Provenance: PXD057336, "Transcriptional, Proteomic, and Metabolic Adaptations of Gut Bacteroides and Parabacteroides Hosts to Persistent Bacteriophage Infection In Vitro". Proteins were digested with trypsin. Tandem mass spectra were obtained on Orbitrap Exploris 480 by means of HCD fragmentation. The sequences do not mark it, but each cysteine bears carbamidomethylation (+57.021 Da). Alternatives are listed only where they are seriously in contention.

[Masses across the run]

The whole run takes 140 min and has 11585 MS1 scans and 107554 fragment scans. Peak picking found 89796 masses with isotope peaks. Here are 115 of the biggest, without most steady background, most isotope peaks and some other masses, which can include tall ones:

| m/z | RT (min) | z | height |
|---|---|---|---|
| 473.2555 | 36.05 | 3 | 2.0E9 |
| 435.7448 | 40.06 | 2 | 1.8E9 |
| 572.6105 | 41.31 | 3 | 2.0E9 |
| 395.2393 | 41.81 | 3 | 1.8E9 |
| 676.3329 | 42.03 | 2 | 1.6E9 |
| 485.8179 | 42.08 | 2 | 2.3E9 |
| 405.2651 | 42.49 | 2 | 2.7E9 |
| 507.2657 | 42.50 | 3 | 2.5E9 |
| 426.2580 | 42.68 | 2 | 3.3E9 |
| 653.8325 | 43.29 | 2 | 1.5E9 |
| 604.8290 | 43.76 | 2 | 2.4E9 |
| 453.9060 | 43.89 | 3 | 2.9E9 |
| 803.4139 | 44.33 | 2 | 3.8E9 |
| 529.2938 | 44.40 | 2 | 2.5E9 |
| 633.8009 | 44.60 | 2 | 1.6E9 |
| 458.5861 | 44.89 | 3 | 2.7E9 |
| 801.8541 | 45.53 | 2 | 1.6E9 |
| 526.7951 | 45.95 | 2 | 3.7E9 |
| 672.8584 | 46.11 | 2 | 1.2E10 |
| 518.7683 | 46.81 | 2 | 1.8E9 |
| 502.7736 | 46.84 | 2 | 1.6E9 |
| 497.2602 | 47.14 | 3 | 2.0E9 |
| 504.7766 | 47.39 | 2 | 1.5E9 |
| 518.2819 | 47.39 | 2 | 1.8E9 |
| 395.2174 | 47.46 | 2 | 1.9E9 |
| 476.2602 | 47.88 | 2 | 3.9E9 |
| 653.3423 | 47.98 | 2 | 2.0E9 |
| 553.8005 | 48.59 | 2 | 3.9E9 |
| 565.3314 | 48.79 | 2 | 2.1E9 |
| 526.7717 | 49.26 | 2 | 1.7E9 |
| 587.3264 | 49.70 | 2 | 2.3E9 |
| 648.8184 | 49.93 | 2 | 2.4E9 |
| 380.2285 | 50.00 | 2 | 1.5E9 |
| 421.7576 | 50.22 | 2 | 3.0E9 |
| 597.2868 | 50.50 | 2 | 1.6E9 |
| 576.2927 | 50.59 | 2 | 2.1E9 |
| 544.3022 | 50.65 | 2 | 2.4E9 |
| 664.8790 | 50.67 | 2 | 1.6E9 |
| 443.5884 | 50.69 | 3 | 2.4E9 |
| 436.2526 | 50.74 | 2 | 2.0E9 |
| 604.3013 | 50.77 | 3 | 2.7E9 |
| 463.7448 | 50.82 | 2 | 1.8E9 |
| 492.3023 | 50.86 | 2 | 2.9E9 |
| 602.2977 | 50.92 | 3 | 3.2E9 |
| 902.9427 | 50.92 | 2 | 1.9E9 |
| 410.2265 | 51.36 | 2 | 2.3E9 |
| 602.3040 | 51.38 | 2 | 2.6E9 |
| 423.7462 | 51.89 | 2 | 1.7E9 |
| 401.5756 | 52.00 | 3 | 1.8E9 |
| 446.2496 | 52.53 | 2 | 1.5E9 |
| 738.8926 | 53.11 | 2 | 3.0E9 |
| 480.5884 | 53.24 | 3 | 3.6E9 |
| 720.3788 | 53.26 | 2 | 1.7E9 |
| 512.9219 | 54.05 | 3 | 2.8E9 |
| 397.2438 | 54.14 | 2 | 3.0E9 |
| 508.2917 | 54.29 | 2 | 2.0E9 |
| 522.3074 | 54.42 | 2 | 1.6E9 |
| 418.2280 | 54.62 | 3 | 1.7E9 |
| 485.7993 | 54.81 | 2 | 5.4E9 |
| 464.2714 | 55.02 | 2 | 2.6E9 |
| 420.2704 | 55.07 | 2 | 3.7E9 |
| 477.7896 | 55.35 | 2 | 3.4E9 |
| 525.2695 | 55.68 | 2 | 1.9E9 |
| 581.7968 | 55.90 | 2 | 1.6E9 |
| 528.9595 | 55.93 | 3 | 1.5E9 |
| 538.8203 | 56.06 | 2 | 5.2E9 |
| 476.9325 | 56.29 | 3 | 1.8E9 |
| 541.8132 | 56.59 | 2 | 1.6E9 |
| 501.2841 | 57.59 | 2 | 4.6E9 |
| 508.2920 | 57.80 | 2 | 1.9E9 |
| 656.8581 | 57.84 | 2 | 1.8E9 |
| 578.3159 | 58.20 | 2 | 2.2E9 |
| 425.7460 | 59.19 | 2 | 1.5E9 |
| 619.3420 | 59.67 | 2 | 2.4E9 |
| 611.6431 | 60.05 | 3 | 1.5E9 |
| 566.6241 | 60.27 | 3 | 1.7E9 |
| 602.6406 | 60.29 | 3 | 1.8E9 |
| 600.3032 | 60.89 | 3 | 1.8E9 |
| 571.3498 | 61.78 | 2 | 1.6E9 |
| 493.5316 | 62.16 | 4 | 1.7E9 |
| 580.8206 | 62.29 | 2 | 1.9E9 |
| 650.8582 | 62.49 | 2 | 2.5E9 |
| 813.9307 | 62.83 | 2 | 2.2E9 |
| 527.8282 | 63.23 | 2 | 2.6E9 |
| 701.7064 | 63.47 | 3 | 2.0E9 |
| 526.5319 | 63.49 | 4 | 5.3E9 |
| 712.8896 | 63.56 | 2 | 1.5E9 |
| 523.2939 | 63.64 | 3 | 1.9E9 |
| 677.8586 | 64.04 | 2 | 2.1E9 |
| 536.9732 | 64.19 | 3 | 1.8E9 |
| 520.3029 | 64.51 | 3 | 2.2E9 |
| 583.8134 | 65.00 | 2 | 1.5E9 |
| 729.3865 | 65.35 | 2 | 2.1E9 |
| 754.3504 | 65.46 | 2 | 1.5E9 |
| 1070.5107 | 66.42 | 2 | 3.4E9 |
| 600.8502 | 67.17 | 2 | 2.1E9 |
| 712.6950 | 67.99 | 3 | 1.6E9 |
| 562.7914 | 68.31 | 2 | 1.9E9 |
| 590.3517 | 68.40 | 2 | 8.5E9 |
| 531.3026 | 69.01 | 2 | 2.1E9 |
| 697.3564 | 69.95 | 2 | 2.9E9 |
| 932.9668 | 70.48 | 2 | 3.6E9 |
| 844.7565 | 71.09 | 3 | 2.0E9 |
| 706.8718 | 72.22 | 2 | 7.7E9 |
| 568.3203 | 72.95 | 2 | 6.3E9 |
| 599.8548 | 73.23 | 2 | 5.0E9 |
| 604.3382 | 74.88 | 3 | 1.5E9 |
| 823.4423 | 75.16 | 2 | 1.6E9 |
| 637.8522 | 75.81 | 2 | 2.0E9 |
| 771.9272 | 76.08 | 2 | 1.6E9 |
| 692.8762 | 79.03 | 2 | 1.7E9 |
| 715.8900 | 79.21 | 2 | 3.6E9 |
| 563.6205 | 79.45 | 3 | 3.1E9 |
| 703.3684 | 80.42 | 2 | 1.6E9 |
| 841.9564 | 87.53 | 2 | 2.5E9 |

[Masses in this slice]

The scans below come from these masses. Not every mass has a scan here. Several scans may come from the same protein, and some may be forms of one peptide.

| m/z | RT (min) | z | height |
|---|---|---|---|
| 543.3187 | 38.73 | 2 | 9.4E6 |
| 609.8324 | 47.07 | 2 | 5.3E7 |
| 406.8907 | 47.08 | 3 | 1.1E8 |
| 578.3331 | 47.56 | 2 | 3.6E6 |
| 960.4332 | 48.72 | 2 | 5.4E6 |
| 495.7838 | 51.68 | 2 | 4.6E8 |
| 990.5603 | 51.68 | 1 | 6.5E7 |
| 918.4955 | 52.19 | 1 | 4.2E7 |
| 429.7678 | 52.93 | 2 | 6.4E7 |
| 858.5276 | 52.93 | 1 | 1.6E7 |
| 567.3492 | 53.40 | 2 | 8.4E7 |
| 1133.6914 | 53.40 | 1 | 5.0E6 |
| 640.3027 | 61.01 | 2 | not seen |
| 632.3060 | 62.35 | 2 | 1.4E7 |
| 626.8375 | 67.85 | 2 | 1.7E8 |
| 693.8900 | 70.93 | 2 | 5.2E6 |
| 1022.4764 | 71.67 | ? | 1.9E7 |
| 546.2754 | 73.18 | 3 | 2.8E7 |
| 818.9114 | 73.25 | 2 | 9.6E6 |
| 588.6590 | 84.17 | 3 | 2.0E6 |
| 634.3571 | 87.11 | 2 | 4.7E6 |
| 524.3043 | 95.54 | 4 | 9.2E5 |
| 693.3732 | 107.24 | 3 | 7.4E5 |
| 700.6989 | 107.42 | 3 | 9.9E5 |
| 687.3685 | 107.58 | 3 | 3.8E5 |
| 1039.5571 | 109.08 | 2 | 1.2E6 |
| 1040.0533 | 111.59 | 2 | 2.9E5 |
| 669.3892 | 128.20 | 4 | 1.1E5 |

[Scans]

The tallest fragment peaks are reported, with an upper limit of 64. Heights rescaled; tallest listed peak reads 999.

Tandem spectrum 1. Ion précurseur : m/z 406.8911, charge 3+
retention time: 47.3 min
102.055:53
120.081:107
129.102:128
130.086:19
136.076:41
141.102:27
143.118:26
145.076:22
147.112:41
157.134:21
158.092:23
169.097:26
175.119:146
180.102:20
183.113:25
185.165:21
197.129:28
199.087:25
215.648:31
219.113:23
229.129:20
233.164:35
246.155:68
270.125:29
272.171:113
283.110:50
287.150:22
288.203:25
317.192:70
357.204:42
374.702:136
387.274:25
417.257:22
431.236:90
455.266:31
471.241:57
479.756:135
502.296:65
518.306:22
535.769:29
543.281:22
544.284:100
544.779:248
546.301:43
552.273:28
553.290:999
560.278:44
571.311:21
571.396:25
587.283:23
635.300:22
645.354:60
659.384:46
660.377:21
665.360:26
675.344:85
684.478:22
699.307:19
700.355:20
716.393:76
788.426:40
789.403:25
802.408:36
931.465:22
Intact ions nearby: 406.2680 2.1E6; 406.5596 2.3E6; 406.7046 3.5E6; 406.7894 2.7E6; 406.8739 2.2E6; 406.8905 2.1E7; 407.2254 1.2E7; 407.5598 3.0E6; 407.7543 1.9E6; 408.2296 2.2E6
Sequences that fit:
1) IFRLEENAAR - near certain, 99%
Protein: Branched-chain-amino-acid aminotransferase (DWX27_19135, A0AAQ0LKW1, Bacteroides intestinalis)
Fragment annotation: Imm-E = 102.06 | Imm-F = 120.08 | y1-NH3 = 158.09 | y1 = 175.12 | y2-NH3 = 229.13 | a2 = 233.16 | y2 = 246.16 | y3 = 317.19 | b3 = 417.26 | y4 = 431.24 | y8-NH3++ = 471.24 | y8++ = 479.76 | y9-H2O++ = 544.28 | y9-NH3++ = 544.78 | int(FRLE) = 546.30 | y9++ = 553.29 | y5 = 560.28 | b5 = 659.38 | b6 = 788.43 | y7 = 802.41

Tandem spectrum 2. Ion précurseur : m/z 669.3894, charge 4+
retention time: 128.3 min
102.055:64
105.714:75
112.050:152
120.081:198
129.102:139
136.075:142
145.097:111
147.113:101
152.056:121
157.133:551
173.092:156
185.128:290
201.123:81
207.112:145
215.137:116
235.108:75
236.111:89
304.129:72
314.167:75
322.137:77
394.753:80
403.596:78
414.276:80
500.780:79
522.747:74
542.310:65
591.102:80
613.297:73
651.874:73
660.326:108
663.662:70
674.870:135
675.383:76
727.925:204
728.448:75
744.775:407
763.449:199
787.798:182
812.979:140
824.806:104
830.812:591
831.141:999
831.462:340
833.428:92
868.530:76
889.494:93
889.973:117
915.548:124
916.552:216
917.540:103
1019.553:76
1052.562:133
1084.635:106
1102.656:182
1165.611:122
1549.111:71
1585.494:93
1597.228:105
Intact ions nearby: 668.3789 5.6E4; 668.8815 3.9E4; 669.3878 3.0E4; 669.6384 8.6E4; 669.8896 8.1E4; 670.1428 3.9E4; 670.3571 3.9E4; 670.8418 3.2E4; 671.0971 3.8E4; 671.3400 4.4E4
Sequences that fit: no reliable match

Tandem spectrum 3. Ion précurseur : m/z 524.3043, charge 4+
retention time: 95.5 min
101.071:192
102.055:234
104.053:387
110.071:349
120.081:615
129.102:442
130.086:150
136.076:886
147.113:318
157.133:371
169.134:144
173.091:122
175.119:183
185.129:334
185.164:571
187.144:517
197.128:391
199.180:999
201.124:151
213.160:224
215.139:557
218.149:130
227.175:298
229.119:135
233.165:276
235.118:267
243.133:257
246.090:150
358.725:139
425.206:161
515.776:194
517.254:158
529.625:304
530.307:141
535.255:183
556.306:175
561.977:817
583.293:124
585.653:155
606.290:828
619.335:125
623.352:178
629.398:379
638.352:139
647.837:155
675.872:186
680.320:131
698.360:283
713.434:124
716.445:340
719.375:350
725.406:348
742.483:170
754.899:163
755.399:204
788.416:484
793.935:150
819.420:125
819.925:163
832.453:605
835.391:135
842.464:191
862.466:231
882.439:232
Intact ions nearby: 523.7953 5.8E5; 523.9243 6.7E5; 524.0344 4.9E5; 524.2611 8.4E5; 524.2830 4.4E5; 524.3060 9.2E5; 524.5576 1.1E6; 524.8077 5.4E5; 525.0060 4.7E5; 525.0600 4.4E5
Sequences that fit:
1) LIIAPHVIDENHLVEIIR - near certain, 99%
Protein: 3-deoxy-D-manno-octulosonic acid transferase (EAJ06_01145, A0A4Q5HJ66, Bacteroides intestinalis)
Fragment annotation: Imm-E = 102.06 | Imm-H = 110.07 | y1 = 175.12 | a2 = 199.18 | b2 = 227.18 | y13+++ = 529.63 | y14+++ = 561.98 | y15+++ = 585.65 | y10++ = 619.34 | y16+++ = 623.35 | y5 = 629.40 | y11++ = 675.87 | y12++ = 725.41 | y6 = 742.48 | y13++ = 793.94 | y14++ = 842.46
Probably mixed in: EIMNLSYLAEQMK (3+, m/z 523.93): y1 = 147.11 | b2 = 243.13 | y4 = 535.26 | y5 = 606.29 | y6 = 719.38 | y7 = 882.44

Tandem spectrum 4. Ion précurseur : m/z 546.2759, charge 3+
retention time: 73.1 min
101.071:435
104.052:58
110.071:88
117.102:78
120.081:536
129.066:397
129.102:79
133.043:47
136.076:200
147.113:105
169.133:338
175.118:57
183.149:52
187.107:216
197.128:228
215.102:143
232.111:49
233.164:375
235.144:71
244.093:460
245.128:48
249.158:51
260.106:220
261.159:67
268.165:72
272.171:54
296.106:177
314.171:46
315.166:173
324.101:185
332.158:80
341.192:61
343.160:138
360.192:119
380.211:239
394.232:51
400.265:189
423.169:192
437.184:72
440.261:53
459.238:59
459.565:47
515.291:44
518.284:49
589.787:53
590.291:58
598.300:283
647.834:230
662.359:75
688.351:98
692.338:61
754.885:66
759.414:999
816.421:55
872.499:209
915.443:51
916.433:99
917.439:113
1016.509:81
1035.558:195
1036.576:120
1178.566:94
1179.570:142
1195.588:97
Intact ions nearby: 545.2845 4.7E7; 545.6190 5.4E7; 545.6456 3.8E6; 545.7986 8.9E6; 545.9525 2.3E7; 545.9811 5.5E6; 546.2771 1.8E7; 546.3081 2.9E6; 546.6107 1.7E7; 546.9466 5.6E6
Sequences that fit:
1) GADVVCYLPFDKPR - near certain, 99%
Protein: 3-deoxy-D-manno-octulosonic acid transferase (EAJ06_01145, A0A4Q5HJ66, Bacteroides intestinalis)
Fragment annotation: a2 = 101.07 | Imm-F = 120.08 | b2 = 129.07 | Imm-C(cam) = 133.04 | Imm-Y = 136.08 | y1 = 175.12 | int(DV-CO) = 187.11 | int(DV) = 215.10 | int(VC-CO) = 232.11 | b3 = 244.09 | int(PF) = 245.13 | int(VC) = 260.11 | y2 = 272.17 | int(CY-CO) = 296.11 | int(DVV) = 314.17 | a4 = 315.17 | int(CY) = 324.10 | b4 = 343.16 | y6++ = 380.21 | y3 = 400.27 | int(VCY) = 423.17 | int(CYL) = 437.18 | y4 = 515.29 | y8++ = 518.28 | y9-NH3++ = 589.79 | y9-NH3++ isotope = 590.29 | y9++ = 598.30 | y10++ = 647.83 | y5 = 662.36 | y12++ = 754.89 | y6 = 759.41 | y7 = 872.50 | y8 = 1035.56 | y9-NH3 = 1178.57 | y9 = 1195.59

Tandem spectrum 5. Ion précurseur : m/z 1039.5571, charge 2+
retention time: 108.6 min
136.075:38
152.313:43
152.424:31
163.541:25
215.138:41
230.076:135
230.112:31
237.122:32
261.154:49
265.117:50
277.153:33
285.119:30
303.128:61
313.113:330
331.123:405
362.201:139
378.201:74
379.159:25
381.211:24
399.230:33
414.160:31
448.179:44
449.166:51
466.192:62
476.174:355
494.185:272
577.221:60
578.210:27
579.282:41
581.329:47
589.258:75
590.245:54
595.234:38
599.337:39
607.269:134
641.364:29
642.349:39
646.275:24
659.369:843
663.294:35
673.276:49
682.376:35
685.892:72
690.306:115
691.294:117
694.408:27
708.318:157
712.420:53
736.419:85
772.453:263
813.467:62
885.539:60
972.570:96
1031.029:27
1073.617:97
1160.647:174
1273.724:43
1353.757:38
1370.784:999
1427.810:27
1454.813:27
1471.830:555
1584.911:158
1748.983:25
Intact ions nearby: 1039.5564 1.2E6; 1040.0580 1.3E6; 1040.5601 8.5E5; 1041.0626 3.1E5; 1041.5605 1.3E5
Sequences that fit:
1) DNTYITPLSTSILPSITNK - near certain, 99%
Protein: Branched-chain-amino-acid aminotransferase (DWX27_19135, A0AAQ0LKW1, Bacteroides intestinalis)
Fragment annotation: Imm-Y = 136.08 | int(IT) = 215.14 | b2 = 230.08 | int(TY-CO) = 237.12 | y2 = 261.15 | int(TY) = 265.12 | int(YI) = 277.15 | a3 = 303.13 | b3-H2O = 313.11 | b3 = 331.12 | y3 = 362.20 | int(TYI) = 378.20 | int(NTY) = 379.16 | a4 = 466.19 | b4-H2O = 476.17 | b4 = 494.19 | b5-H2O = 589.26 | b5-NH3 = 590.25 | int(PLSTSI) = 599.34 | b5 = 607.27 | y6-H2O = 641.36 | y6-NH3 = 642.35 | y6 = 659.37 | y13++ = 685.89 | b6-H2O = 690.31 | b6-NH3 = 691.29 | b6 = 708.32 | y14++ = 736.42 | y7 = 772.45 | y8 = 885.54 | y9 = 972.57 | precursor-NH3++ = 1031.03 | y10 = 1073.62 | y11 = 1160.65 | y12 = 1273.72 | y13-NH3 = 1353.76 | y13 = 1370.78 | y14-NH3 = 1454.81 | y14 = 1471.83 | y15 = 1584.91

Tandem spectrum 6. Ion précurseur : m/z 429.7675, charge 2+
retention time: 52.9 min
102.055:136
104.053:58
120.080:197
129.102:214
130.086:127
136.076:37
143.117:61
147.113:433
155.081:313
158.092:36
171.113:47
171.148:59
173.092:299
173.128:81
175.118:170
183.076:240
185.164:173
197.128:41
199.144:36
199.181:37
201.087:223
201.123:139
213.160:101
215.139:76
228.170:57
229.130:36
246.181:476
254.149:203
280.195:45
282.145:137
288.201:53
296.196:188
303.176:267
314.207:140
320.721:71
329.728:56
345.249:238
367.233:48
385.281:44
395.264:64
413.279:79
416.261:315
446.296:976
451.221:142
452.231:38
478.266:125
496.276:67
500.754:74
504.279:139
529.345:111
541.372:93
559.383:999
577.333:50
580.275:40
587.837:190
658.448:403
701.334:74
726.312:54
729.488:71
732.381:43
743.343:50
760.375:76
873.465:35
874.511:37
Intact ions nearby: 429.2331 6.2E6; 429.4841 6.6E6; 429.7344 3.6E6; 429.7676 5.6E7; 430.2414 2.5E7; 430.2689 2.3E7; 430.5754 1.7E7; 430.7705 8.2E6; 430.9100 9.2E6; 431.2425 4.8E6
Sequences that fit:
1) EAVLTVVK - near certain, 99%
Protein: Branched-chain-amino-acid aminotransferase (DWX27_19135, A0AAQ0LKW1, Bacteroides intestinalis)
Fragment annotation: a1 = 102.06 | y1-H2O = 129.10 | y1-NH3 = 130.09 | int(AV-CO) = 143.12 | y1 = 147.11 | int(AV) = 171.11 | int(VV-CO) = 171.15 | a2 = 173.09 | int(TV-CO) = 173.13 | b2-H2O = 183.08 | int(VL-CO) = 185.16 | int(VV) = 199.14 | b2 = 201.09 | int(TV) = 201.12 | int(VL) = 213.16 | y4-NH3++ = 215.14 | y2-H2O = 228.17 | y2 = 246.18 | y5++ = 280.20 | b3-H2O = 282.15 | int(VLT-H2O) = 296.20 | int(VLT) = 314.21 | y6-H2O++ = 320.72 | y6++ = 329.73 | y3 = 345.25 | int(VLTV) = 413.28 | y4 = 446.30 | b5-H2O = 496.28 | y5-H2O = 541.37 | y5 = 559.38 | y6 = 658.45 | y7 = 729.49

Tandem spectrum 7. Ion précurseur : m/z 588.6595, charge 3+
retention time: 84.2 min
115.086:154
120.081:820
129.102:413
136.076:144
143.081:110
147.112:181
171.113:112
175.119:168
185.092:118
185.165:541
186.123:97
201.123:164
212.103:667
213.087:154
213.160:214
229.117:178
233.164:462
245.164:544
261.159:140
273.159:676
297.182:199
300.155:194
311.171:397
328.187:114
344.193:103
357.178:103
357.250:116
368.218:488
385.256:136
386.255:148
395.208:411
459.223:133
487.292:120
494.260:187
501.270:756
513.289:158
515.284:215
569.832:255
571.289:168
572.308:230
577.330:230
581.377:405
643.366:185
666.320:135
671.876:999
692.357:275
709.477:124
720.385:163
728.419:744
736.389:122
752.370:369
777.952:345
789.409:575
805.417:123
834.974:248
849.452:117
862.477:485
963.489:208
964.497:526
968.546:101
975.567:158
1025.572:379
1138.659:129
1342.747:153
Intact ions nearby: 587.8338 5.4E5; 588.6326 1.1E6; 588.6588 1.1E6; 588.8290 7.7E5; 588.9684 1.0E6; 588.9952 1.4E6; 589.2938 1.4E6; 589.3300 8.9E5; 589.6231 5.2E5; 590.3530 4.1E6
Sequences that fit:
1) AAGILHALDIPDTTLSR - very likely, 90%
Protein: Cobalt-precorrin-2 C(20)-methyltransferase (DWX27_09565, A0A3E4KSX1, Bacteroides intestinalis)
Fragment annotation: a2 = 115.09 | b2 = 143.08 | y1 = 175.12 | y7++ = 395.21 | y5 = 577.33 | y6 = 692.36 | y7 = 789.41 | b9 = 862.48 | b10 = 975.57
Probably mixed in: VIDLLEPYSK (2+, m/z 588.83): y1 = 147.11 | b2 = 213.16 | b3 = 328.19 | y4 = 494.26 | y6 = 736.39 | y8 = 964.50

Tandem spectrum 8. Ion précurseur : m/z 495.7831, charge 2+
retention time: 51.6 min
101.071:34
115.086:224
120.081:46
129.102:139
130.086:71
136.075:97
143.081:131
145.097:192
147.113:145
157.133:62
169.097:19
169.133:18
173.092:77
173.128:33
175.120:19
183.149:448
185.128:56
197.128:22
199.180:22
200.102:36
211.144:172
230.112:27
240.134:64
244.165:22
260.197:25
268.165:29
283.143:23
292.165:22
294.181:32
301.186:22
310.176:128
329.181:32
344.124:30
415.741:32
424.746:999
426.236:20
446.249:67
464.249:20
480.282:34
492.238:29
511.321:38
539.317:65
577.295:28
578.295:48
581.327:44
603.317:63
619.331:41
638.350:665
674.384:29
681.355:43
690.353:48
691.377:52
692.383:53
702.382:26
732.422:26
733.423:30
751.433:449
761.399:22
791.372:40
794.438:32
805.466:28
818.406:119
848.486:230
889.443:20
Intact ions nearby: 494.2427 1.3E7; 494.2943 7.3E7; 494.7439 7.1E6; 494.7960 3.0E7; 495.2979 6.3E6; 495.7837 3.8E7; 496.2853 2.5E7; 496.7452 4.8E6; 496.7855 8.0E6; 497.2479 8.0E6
Sequences that fit:
1) AAPLGTGIYK - near certain, 99%
Protein: Branched-chain-amino-acid aminotransferase (DWX27_19135, A0AAQ0LKW1, Bacteroides intestinalis)
Fragment annotation: a2 = 115.09 | y1-H2O = 129.10 | y1-NH3 = 130.09 | Imm-Y = 136.08 | b2 = 143.08 | y1 = 147.11 | int(AP) = 169.10 | int(PL-CO) = 183.15 | int(PL) = 211.14 | b3 = 240.13 | int(PLG) = 268.17 | y2-H2O = 292.17 | y2 = 310.18 | int(LGTG) = 329.18 | y8-H2O++ = 415.74 | y8++ = 424.75 | int(PLGTG) = 426.24 | y4 = 480.28 | int(PLGTGI) = 539.32 | y5 = 581.33 | y6 = 638.35 | y7-H2O = 733.42 | y7 = 751.43 | y8 = 848.49

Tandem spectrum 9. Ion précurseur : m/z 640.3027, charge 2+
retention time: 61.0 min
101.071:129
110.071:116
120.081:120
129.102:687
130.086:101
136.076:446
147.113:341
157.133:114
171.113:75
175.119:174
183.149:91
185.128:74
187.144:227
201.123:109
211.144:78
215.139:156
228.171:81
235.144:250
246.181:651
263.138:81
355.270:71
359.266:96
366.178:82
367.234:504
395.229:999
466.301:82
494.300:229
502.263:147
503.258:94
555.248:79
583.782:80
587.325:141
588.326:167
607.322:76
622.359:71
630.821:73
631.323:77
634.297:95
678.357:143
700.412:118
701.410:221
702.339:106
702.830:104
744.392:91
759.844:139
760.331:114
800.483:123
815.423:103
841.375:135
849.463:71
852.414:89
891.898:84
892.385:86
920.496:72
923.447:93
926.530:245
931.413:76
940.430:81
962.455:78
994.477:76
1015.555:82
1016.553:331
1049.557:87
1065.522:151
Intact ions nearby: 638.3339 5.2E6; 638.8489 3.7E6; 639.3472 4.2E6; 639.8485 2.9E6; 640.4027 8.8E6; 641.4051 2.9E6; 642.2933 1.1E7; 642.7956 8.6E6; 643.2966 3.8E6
Sequences that fit:
1) GIM[+15.9949]M[+15.9949]AELPTER - very likely, 90%
Protein: Branched-chain-amino-acid aminotransferase (DWX27_19135, A0AAQ0LKW1, Bacteroides intestinalis)
Fragment annotation: b2 = 171.11 | y1 = 175.12 | y4 = 502.26 | y9++ = 555.25 | y6 = 744.39 | b7-H2O = 760.33 | y7 = 815.42 | y8 = 962.46

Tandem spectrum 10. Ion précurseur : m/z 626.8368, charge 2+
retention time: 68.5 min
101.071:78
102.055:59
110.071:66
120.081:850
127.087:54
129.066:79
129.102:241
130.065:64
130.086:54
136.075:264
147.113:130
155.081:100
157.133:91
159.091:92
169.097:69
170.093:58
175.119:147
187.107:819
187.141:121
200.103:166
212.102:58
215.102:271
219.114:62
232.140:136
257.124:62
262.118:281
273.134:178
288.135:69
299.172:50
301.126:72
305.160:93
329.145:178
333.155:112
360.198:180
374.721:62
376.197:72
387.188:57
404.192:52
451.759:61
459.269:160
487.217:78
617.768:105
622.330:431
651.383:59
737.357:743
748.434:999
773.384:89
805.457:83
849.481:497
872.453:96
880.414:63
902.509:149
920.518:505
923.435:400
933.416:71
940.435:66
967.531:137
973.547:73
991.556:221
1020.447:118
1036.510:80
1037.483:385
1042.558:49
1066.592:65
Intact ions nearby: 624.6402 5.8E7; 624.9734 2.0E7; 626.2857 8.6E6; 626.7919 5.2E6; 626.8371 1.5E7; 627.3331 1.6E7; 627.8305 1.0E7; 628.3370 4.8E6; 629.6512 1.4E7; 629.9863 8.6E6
Sequences that fit:
1) GGFAATPYVITR - near certain, 99%
Protein: Branched-chain-amino-acid aminotransferase (DWX27_19135, A0AAQ0LKW1, Bacteroides intestinalis)
Fragment annotation: Imm-F = 120.08 | Imm-Y = 136.08 | y1 = 175.12 | b3 = 262.12 | a4 = 305.16 | b4 = 333.16 | y6++ = 374.72 | a5 = 376.20 | b5 = 404.19 | y8-H2O++ = 451.76 | y5 = 651.38 | y6 = 748.43 | y7 = 849.48 | y8-H2O = 902.51 | y8 = 920.52 | y9-H2O = 973.55 | y9 = 991.56
Probably mixed in: DVNWDYVQGR (2+, m/z 626.29): b2 = 215.10 | y2 = 232.14 | b3 = 329.15 | y3 = 360.20 | y4 = 459.27 | y5 = 622.33 | y6 = 737.36 | y7 = 923.44 | b8 = 1020.45 | y8 = 1037.48

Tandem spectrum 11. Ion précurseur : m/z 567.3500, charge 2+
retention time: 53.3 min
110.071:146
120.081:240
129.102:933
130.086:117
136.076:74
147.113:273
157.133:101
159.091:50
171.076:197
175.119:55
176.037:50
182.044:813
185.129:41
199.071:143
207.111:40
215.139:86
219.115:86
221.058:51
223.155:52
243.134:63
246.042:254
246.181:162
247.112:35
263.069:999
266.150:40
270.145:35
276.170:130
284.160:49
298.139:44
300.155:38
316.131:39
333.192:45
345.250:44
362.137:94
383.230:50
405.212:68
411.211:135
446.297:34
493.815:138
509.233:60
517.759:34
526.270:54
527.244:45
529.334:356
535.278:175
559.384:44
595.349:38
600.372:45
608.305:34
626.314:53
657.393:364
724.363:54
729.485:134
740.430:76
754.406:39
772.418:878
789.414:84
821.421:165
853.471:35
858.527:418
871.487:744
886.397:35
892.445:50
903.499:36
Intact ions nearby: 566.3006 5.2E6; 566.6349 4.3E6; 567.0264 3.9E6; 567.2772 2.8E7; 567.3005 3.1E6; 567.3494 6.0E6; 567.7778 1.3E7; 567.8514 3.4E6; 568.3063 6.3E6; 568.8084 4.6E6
Relative to scan 6, this peptide measures about 275.17 Da heavier. The peaks in common include that scan's y1, y2, y3, y4, y5 and y7.
Sequences that fit:
1) FKEAVLTVVK - near certain, 99%
Protein: Branched-chain-amino-acid aminotransferase (DWX27_19135, A0AAQ0LKW1, Bacteroides intestinalis)
Fragment annotation: Imm-F = 120.08 | y1-H2O = 129.10 | y1-NH3 = 130.09 | y1 = 147.11 | y2 = 246.18 | b2 = 276.17 | int(EAV) = 300.16 | y3 = 345.25 | b3 = 405.21 | y4 = 446.30 | y9++ = 493.82 | y5 = 559.38 | y7 = 729.49 | b7-NH3 = 772.42 | y8 = 858.53 | b8-NH3 = 871.49
Probably mixed in: DM[+15.9949]VDGAPSVVK (2+, m/z 567.28): b2 = 263.07 | b3 = 362.14 | y5 = 529.33 | y6 = 600.37 | y7 = 657.39

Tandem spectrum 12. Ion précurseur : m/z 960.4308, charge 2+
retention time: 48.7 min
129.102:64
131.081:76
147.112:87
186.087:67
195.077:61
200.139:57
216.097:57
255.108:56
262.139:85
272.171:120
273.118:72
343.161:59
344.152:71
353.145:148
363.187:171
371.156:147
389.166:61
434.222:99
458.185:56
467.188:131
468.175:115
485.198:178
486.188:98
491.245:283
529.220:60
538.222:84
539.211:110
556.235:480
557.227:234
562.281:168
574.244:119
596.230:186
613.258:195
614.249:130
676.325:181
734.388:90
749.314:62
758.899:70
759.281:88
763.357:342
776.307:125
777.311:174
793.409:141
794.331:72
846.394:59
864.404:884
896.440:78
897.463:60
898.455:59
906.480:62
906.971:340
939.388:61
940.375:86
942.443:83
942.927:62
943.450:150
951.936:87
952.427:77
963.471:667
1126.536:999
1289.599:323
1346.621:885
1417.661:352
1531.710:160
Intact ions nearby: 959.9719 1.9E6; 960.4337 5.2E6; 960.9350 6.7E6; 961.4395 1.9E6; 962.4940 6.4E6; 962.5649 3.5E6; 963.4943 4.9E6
Sequences that fit:
1) ETGTNAGYYVTSNAGATDK - near certain, 99%
Protein: 3-deoxy-D-manno-octulosonic acid transferase (EAJ06_01145, A0A4Q5HJ66, Bacteroides intestinalis)
Fragment annotation: y1-H2O = 129.10 | y1 = 147.11 | int(NA) = 186.09 | int(TN) = 216.10 | int(GTN-H2O) = 255.11 | y2 = 262.14 | int(GTN) = 273.12 | y3 = 363.19 | b4-H2O = 371.16 | b4 = 389.17 | y4 = 434.22 | b5-H2O = 485.20 | y5 = 491.25 | b6-H2O = 556.24 | y6 = 562.28 | b6 = 574.24 | b7-H2O = 613.26 | y7 = 676.33 | y8 = 763.36 | b8 = 794.33 | y9-H2O = 846.39 | y9 = 864.40 | b9-H2O = 939.39 | b9-NH3 = 940.38 | y10 = 963.47 | y11 = 1126.54 | y12 = 1289.60 | y13 = 1346.62 | y14 = 1417.66 | y15 = 1531.71

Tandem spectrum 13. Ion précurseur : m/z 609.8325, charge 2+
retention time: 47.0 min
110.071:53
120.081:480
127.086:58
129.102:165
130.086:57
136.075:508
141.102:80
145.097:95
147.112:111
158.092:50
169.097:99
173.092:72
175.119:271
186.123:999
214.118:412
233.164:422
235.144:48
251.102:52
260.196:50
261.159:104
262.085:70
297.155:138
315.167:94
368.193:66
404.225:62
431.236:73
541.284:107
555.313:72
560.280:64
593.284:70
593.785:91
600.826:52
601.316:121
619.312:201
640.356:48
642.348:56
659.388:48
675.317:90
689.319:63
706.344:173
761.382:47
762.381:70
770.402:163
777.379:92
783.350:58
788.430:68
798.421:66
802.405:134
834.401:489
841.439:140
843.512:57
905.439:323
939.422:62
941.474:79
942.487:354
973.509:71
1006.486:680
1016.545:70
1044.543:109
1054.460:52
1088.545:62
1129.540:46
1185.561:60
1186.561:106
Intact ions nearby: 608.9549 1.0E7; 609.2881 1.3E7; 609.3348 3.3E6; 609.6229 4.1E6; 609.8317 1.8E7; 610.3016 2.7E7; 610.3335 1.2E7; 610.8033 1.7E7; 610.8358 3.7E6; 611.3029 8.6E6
The same neutral mass as scan 1, at another charge and at about the same time. The peaks in common include that scan's b5, b6, y1, y4, y5 and y7.
Sequences that fit:
1) IFRLEENAAR - near certain, 99%
Protein: Branched-chain-amino-acid aminotransferase (DWX27_19135, A0AAQ0LKW1, Bacteroides intestinalis)
Fragment annotation: Imm-F = 120.08 | y1-NH3 = 158.09 | y1 = 175.12 | a2 = 233.16 | b2 = 261.16 | y4 = 431.24 | y5 = 560.28 | precursor-H2O++ = 600.83 | precursor-NH3++ = 601.32 | b5 = 659.39 | y6 = 689.32 | b6 = 788.43 | y7 = 802.41 | y8-NH3 = 941.47 | b8 = 973.51 | a9 = 1016.55 | b9 = 1044.54 | y9-NH3 = 1088.55
Probably mixed in: NVTAGASPM[+15.9949]DIK (2+, m/z 610.30): y1 = 147.11 | b2 = 214.12 | y2 = 260.20 | b3 = 315.17 | y5 = 619.31 | y6 = 706.34 | y7 = 777.38 | y8 = 834.40 | y9 = 905.44 | y10 = 1006.49

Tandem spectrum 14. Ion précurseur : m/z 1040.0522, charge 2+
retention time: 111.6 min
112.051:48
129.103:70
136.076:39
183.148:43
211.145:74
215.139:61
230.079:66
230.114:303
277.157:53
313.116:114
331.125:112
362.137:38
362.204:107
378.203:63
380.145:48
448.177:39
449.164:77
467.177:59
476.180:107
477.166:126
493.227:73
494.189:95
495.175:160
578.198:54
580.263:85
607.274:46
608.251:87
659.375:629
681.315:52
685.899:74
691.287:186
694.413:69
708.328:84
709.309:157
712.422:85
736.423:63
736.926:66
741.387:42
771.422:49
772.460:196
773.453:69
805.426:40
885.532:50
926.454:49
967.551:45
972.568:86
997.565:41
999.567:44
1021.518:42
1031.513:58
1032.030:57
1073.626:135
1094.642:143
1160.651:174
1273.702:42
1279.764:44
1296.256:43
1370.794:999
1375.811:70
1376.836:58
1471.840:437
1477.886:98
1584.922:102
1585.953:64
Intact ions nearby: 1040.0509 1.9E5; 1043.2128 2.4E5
Sequences that fit:
1) DNTYITPLSTSILPSITNK at M+1 - very likely, 90%
Protein: Branched-chain-amino-acid aminotransferase (DWX27_19135, A0AAQ0LKW1, Bacteroides intestinalis)
Fragment annotation: y1-H2O = 129.10 | Imm-Y = 136.08 | int(PL-CO) = 183.15 | int(PL) = 211.15 | int(IT) = 215.14 | b2 = 230.08 | int(YI) = 277.16 | b3-H2O = 313.12 | b3 = 331.13 | y3 = 362.20 | int(TYI) = 378.20 | b4-H2O = 476.18 | b4-NH3 = 477.17 | b4 = 494.19 | b5 = 607.27 | y6 = 659.38 | y13++ = 685.90 | b6-NH3 = 691.29 | b6 = 708.33 | y14++ = 736.42 | y14++ isotope = 736.93 | y7 = 772.46 | y8 = 885.53 | y9 = 972.57 | y10 = 1073.63 | y11 = 1160.65 | y13 = 1370.79 | y14 = 1471.84 | y15 = 1584.92

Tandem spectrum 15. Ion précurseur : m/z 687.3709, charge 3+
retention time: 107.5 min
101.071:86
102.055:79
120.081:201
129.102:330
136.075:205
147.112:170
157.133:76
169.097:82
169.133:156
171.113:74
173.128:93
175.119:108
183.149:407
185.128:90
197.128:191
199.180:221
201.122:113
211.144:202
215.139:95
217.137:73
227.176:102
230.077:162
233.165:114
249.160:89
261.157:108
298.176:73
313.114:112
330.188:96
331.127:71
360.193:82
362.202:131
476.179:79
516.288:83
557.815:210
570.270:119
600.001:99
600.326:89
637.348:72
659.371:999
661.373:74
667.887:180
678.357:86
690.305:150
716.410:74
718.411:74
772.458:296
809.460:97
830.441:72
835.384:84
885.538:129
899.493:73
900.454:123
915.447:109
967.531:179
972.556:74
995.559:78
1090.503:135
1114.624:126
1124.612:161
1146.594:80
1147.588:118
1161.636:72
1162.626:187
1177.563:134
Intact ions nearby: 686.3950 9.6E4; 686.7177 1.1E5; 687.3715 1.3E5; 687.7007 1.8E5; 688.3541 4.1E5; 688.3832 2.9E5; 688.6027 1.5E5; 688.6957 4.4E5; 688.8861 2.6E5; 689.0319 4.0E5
Sequences that fit:
1) DNTYITPLST[-18.0106]SILPSITNK - long shot, 30%
2) DNTYIT[-18.0106]PLSTSILPSITNK - long shot, 25%
3) DNTYITPLS[-18.0106]TSILPSITNK - long shot, 20%
4) DNTYITPLSTS[-18.0106]ILPSITNK - long shot, 5%
Protein: Branched-chain-amino-acid aminotransferase (DWX27_19135, A0AAQ0LKW1, Bacteroides intestinalis)
Fragment annotation (first sequence): y1-H2O = 129.10 | Imm-Y = 136.08 | y1 = 147.11 | b2 = 230.08 | y2 = 261.16 | int(PLS) = 298.18 | b3-H2O = 313.11 | y6++ = 330.19 | b3 = 331.13 | y3 = 362.20 | b4-H2O = 476.18 | y6 = 659.37 | y13-H2O++ = 667.89 | b6-H2O = 690.31 | y14-H2O++ = 718.41 | y7 = 772.46 | y8 = 885.54 | b8-H2O = 900.45 | y9 = 972.56 | y11-H2O = 1124.61

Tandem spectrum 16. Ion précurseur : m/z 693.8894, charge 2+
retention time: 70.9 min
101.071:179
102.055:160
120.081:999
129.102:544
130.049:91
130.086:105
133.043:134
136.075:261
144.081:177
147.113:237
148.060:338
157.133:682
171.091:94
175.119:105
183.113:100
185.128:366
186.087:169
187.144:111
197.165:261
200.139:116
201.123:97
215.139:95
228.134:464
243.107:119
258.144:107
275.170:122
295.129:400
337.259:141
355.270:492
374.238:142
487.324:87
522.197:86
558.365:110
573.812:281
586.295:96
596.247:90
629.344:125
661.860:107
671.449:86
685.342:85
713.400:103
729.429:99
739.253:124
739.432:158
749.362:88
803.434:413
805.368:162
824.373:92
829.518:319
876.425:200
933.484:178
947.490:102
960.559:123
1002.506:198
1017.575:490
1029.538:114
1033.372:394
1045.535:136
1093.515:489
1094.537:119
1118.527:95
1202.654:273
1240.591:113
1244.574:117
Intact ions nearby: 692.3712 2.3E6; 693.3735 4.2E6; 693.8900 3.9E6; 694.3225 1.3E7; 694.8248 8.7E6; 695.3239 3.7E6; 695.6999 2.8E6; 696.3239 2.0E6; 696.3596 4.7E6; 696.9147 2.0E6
Sequences that fit:
1) AIGQGMGTLALVQK - near certain, 99%
Protein: RloB domain-containing protein (DWX27_07185, A0A3E4KRX6, Bacteroides intestinalis)
Fragment annotation: Imm-Q = 101.07 | y1-H2O = 129.10 | y1-NH3 = 130.09 | y1 = 147.11 | a2 = 157.13 | b2 = 185.13 | int(GQG) = 243.11 | y2-NH3 = 258.14 | y2 = 275.17 | y3 = 374.24 | y4 = 487.32 | y5 = 558.37 | y6 = 671.45 | y8 = 829.52 | y9 = 960.56 | y10 = 1017.58 | y12 = 1202.65
Probably mixed in: KLLPTCYGCFE (2+, m/z 694.32): y1 = 148.06 | y2 = 295.13 | b3 = 355.27 | b6 = 713.40 | b8 = 933.48 | y8 = 1033.37 | b9 = 1093.52 | b10 = 1240.59

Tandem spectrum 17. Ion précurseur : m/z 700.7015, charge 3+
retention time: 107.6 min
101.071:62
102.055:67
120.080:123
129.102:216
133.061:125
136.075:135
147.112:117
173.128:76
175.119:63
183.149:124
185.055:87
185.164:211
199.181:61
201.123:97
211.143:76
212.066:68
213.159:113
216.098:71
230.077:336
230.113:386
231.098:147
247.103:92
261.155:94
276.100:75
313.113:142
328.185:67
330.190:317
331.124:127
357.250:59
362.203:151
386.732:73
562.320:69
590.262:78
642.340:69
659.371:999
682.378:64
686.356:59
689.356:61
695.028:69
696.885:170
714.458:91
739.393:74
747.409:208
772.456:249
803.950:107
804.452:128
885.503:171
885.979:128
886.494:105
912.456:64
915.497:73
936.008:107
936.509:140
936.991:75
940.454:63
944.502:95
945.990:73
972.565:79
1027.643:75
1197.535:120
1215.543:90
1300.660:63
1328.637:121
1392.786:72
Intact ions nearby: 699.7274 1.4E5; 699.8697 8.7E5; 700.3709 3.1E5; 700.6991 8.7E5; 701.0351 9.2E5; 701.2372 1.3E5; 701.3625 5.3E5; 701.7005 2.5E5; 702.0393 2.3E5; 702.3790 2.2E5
Sequences that fit: no reliable match

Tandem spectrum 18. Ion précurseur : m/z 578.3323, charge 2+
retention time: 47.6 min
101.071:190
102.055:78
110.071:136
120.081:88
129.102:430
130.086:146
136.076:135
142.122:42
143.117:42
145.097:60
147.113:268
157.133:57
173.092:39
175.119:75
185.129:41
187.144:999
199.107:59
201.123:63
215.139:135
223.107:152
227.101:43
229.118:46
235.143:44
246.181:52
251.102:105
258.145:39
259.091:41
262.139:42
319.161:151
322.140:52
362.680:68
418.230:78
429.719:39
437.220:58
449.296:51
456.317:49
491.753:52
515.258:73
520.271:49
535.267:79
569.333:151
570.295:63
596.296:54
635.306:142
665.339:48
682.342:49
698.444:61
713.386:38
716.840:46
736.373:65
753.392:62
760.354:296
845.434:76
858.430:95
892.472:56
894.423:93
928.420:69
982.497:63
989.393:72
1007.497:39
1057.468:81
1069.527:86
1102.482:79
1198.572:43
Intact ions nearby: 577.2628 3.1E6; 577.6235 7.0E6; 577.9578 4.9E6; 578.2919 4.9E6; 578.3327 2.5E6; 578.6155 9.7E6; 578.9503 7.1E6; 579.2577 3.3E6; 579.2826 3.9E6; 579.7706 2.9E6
Sequences that fit:
1) EEAKELPLVK - likely, 80%
Protein: 3-deoxy-D-manno-octulosonic acid transferase (EAJ06_01145, A0A4Q5HJ66, Bacteroides intestinalis), if the peptide is right
Fragment annotation: a1 = 102.06 | y1-H2O = 129.10 | y1-NH3 = 130.09 | y1 = 147.11 | y2 = 246.18 | b2 = 259.09 | y8++ = 449.30 | y4 = 456.32 | precursor-H2O++ = 569.33 | b6-H2O = 682.34 | y6 = 698.44 | b8-H2O = 892.47
Probably mixed in: TISYAESHDQALVGDK (3+, m/z 578.61): b2 = 215.14 | y2 = 262.14 | y3 = 319.16 | y4 = 418.23 | y8 = 845.43 | y9 = 982.50 | y10 = 1069.53 | y11 = 1198.57

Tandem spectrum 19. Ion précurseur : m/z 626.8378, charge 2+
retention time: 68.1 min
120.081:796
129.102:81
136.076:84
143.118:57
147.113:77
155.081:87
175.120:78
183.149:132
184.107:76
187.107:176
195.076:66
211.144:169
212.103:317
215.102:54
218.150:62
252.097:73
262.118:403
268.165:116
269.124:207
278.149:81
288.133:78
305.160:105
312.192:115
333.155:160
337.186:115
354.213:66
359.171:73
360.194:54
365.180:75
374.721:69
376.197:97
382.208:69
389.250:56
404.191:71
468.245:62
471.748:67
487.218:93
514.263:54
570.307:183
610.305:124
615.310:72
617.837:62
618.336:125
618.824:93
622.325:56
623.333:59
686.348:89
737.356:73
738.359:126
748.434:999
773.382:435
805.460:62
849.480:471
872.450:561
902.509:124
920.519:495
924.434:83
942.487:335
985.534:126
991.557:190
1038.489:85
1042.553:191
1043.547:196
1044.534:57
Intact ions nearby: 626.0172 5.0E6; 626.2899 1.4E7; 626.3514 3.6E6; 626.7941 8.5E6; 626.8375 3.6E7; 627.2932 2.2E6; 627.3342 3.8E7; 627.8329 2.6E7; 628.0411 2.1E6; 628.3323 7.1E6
Same precursor as scan 10 and at about the same time. The peaks in common include scan 10's b4, b5, y1, y6, y6++, y7, y8 and y9.
Sequences that fit:
1) GGFAATPYVITR - near certain, 99%
Protein: Branched-chain-amino-acid aminotransferase (DWX27_19135, A0AAQ0LKW1, Bacteroides intestinalis)
Fragment annotation: Imm-F = 120.08 | Imm-Y = 136.08 | y1 = 175.12 | b3 = 262.12 | a4 = 305.16 | b4 = 333.16 | int(PYV) = 360.19 | y6++ = 374.72 | a5 = 376.20 | y3 = 389.25 | b5 = 404.19 | precursor-H2O++ = 617.84 | y6 = 748.43 | y7 = 849.48 | y8-H2O = 902.51 | y8 = 920.52 | y9 = 991.56
Probably mixed in: NPGIVSAFSYAK (2+, m/z 627.33): y1 = 147.11 | b2 = 212.10 | y2 = 218.15 | b3 = 269.12 | b4 = 382.21 | y4 = 468.25 | y5 = 615.31 | y6 = 686.35 | y7 = 773.38 | y8 = 872.45 | y9 = 985.53 | y10 = 1042.55

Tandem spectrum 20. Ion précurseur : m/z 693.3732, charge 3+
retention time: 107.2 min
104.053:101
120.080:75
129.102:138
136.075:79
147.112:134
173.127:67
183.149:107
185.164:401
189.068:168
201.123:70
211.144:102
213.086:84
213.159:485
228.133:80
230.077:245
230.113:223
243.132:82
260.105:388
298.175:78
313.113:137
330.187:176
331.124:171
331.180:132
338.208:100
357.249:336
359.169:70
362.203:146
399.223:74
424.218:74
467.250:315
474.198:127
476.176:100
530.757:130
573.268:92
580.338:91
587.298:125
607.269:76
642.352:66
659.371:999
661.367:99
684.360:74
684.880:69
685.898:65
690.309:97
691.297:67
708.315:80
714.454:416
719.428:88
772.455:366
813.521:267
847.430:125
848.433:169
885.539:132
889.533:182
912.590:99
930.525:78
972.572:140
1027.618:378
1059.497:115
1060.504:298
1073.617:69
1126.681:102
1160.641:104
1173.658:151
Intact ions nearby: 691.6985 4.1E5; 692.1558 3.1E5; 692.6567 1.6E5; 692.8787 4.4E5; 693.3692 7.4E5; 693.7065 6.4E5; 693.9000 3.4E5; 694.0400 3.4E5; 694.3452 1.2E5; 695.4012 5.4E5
The same neutral mass as scan 5, at another charge. Recurring here: that scan's y3, y6, y7, y8, y9, y10, y11 and y13++.
Sequences that fit:
1) DNTYITPLSTSILPSITNK - near certain, 99%
Protein: Branched-chain-amino-acid aminotransferase (DWX27_19135, A0AAQ0LKW1, Bacteroides intestinalis)
Fragment annotation: y1-H2O = 129.10 | Imm-Y = 136.08 | y1 = 147.11 | b2 = 230.08 | int(PLS) = 298.18 | b3-H2O = 313.11 | y6++ = 330.19 | b3 = 331.12 | y3 = 362.20 | int(TPLS) = 399.22 | b4-H2O = 476.18 | b5 = 607.27 | y6 = 659.37 | y13++ = 685.90 | b6-H2O = 690.31 | b6-NH3 = 691.30 | b6 = 708.32 | y7 = 772.46 | y8 = 885.54 | y9 = 972.57 | y10 = 1073.62 | y11 = 1160.64

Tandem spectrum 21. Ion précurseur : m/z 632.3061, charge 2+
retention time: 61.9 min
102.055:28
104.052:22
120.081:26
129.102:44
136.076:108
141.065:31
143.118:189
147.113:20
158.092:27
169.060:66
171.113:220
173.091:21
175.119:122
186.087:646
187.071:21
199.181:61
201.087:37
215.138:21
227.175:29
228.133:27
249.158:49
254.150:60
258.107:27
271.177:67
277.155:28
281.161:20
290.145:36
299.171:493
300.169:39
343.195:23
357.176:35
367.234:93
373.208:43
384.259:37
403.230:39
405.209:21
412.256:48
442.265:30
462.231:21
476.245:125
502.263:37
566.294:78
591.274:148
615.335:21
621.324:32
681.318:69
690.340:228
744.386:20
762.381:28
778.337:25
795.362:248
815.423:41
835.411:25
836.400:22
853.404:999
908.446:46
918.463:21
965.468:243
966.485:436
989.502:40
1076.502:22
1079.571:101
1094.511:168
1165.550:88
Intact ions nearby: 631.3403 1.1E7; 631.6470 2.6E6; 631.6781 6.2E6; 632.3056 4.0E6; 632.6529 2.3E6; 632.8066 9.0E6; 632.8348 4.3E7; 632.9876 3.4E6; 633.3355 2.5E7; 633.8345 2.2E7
Against scan 9, the neutral mass is about 15.99 Da lighter. Recurring here: that scan's b2, y1, y4, y6 and y7.
Sequences that fit:
1) GIMM[+15.9949]AELPTER - likely, 80%
2) GIM[+15.9949]MAELPTER - long shot, 20%
Protein: Branched-chain-amino-acid aminotransferase (DWX27_19135, A0AAQ0LKW1, Bacteroides intestinalis)
Fragment annotation (first sequence): Imm-E = 102.06 | Imm-M = 104.05 | a2 = 143.12 | y1-NH3 = 158.09 | b2 = 171.11 | y1 = 175.12 | y5-H2O++ = 299.17 | y3 = 405.21 | y4 = 502.26 | y6 = 744.39 | y7 = 815.42
Probably mixed in: ANLIYVDATER (2+, m/z 632.83): b2 = 186.09 | b4 = 412.26 | y4 = 476.25 | y5 = 591.27 | y6 = 690.34 | y7 = 853.40 | y8 = 966.49 | y9 = 1079.57

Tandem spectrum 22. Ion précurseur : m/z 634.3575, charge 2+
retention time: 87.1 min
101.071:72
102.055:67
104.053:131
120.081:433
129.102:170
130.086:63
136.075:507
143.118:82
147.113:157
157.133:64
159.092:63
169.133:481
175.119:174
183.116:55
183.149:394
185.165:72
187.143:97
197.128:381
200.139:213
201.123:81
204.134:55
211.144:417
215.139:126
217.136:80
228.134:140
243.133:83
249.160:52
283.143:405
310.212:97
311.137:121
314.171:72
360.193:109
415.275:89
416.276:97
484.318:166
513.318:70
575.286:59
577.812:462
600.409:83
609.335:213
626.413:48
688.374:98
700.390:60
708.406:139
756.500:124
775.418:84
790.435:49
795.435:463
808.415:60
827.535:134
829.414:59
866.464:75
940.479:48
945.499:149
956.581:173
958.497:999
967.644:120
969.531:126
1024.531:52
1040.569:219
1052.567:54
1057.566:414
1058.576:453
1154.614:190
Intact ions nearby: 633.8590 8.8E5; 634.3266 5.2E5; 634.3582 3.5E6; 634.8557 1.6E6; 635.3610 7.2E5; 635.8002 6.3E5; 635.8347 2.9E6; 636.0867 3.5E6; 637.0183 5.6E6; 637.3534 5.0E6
Sequences that fit:
1) IPVYSVSSIFR - near certain, 99%
Protein: 3-deoxy-D-manno-octulosonic acid transferase (EAJ06_01145, A0A4Q5HJ66, Bacteroides intestinalis)
Fragment annotation: Imm-F = 120.08 | Imm-Y = 136.08 | int(PV-CO) = 169.13 | y1 = 175.12 | a2 = 183.15 | int(PV) = 197.13 | int(SI) = 201.12 | b2 = 211.14 | b3 = 310.21 | int(PVY) = 360.19 | y10++ = 577.81 | y5 = 609.34 | y6 = 708.41 | y7 = 795.44 | y8-H2O = 940.48 | y8 = 958.50 | y9 = 1057.57 | y9 isotope = 1058.58 | y10 = 1154.61
Probably mixed in: FYEAGVGAIVLK (2+, m/z 633.86): y1 = 147.11 | b2 = 311.14 | y6 = 600.41 | y8 = 756.50 | y9 = 827.54 | y10 = 956.58

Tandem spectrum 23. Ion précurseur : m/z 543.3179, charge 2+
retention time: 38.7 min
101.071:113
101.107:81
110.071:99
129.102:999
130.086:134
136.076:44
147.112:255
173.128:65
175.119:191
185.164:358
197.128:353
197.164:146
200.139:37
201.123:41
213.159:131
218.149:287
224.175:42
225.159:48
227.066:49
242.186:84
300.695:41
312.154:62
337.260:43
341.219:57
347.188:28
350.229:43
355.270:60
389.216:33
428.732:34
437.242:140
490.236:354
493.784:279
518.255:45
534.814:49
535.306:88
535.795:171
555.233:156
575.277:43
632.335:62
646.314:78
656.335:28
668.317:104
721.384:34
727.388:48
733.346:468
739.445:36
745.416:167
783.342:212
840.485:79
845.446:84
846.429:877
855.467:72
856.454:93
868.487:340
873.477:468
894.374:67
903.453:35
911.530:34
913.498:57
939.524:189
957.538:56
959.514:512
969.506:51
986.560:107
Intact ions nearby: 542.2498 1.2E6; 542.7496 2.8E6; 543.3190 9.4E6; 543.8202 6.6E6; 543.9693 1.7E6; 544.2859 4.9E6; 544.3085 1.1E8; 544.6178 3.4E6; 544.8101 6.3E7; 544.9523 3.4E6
Sequences that fit:
1) VLQIREEAK - near certain, 99%
Protein: 3-deoxy-D-manno-octulosonic acid transferase (EAJ06_01145, A0A4Q5HJ66, Bacteroides intestinalis)
Fragment annotation: Imm-Q = 101.07 | Imm-K = 101.11 | y1-H2O = 129.10 | y1-NH3 = 130.09 | y1 = 147.11 | a2 = 185.16 | y2-H2O = 200.14 | y2-NH3 = 201.12 | b2 = 213.16 | y2 = 218.15 | b3 = 341.22 | y3 = 347.19 | y7-NH3++ = 428.73 | y7++ = 437.24 | y8++ = 493.78 | y5 = 632.34 | b6 = 739.45 | y6 = 745.42 | y7-H2O = 855.47 | y7-NH3 = 856.45 | b7 = 868.49 | y7 = 873.48 | a8 = 911.53 | b8 = 939.52 | y8 = 986.56
Probably mixed in: KLLSQEVDR (2+, m/z 544.31): y1 = 175.12 | b2 = 242.19 | b3 = 355.27 | y3 = 389.22 | y4 = 518.26 | y5 = 646.31 | y6 = 733.35 | y7 = 846.43 | b8 = 913.50 | y8 = 959.51

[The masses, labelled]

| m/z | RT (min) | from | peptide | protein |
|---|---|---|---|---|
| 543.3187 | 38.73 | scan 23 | VLQIREEAK | 3-deoxy-D-manno-octulosonic acid transferase (A0A4Q5HJ66) |
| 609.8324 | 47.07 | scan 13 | IFRLEENAAR | Branched-chain-amino-acid aminotransferase (A0AAQ0LKW1) |
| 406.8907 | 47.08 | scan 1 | IFRLEENAAR | Branched-chain-amino-acid aminotransferase (A0AAQ0LKW1) |
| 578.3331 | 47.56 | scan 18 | EEAKELPLVK (uncertain) | 3-deoxy-D-manno-octulosonic acid transferase (A0A4Q5HJ66), if the peptide is right |
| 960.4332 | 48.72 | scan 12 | ETGTNAGYYVTSNAGATDK | 3-deoxy-D-manno-octulosonic acid transferase (A0A4Q5HJ66) |
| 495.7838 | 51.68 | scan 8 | AAPLGTGIYK | Branched-chain-amino-acid aminotransferase (A0AAQ0LKW1) |
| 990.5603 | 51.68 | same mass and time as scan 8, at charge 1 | AAPLGTGIYK | Branched-chain-amino-acid aminotransferase (A0AAQ0LKW1) |
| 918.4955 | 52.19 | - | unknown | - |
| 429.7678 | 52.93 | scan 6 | EAVLTVVK | Branched-chain-amino-acid aminotransferase (A0AAQ0LKW1) |
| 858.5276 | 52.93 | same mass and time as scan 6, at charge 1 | EAVLTVVK | Branched-chain-amino-acid aminotransferase (A0AAQ0LKW1) |
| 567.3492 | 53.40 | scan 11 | FKEAVLTVVK | Branched-chain-amino-acid aminotransferase (A0AAQ0LKW1) |
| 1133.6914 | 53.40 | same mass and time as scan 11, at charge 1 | FKEAVLTVVK | Branched-chain-amino-acid aminotransferase (A0AAQ0LKW1) |
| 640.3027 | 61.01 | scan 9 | GIM[+15.9949]M[+15.9949]AELPTER | Branched-chain-amino-acid aminotransferase (A0AAQ0LKW1) |
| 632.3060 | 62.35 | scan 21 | GIMM[+15.9949]AELPTER (site uncertain) | Branched-chain-amino-acid aminotransferase (A0AAQ0LKW1) |
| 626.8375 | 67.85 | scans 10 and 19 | GGFAATPYVITR | Branched-chain-amino-acid aminotransferase (A0AAQ0LKW1) |
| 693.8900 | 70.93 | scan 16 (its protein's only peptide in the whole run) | AIGQGMGTLALVQK | RloB domain-containing protein (A0A3E4KRX6) (rests on one peptide) |
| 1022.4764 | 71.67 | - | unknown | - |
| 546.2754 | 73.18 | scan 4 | GADVVCYLPFDKPR | 3-deoxy-D-manno-octulosonic acid transferase (A0A4Q5HJ66) |
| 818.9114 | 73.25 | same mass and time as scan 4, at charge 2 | GADVVCYLPFDKPR | 3-deoxy-D-manno-octulosonic acid transferase (A0A4Q5HJ66) |
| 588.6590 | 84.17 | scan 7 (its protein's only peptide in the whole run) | AAGILHALDIPDTTLSR | Cobalt-precorrin-2 C(20)-methyltransferase (A0A3E4KSX1) (rests on one peptide) |
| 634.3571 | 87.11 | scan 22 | IPVYSVSSIFR | 3-deoxy-D-manno-octulosonic acid transferase (A0A4Q5HJ66) |
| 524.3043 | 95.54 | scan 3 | LIIAPHVIDENHLVEIIR | 3-deoxy-D-manno-octulosonic acid transferase (A0A4Q5HJ66) |
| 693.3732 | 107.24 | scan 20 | DNTYITPLSTSILPSITNK | Branched-chain-amino-acid aminotransferase (A0AAQ0LKW1) |
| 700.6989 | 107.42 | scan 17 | unknown | - |
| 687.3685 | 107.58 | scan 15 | DNTYITPLST[-18.0106]SILPSITNK (site uncertain) | Branched-chain-amino-acid aminotransferase (A0AAQ0LKW1) |
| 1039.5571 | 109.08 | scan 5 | DNTYITPLSTSILPSITNK | Branched-chain-amino-acid aminotransferase (A0AAQ0LKW1) |
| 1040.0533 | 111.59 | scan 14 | DNTYITPLSTSILPSITNK at M+1 | Branched-chain-amino-acid aminotransferase (A0AAQ0LKW1) |
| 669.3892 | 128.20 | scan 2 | unknown | - |

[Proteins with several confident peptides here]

- Scans 1, 5, 6, 8, 9, 10, 11, 13, 14, 15, 19, 20 and 21: 7 peptides of Branched-chain-amino-acid aminotransferase (DWX27_19135, A0AAQ0LKW1, Bacteroides intestinalis). These scans cover residues 71-80, 87-107, 158-169, 174-183 and 230-248 of its 339 residues.
- Scans 3, 4, 12, 22 and 23: 5 peptides of 3-deoxy-D-manno-octulosonic acid transferase (EAJ06_01145, A0A4Q5HJ66, Bacteroides intestinalis). These scans cover residues 96-109, 143-153, 206-214, 254-271 and 381-399 of its 406 residues. Scan 18 may belong here too.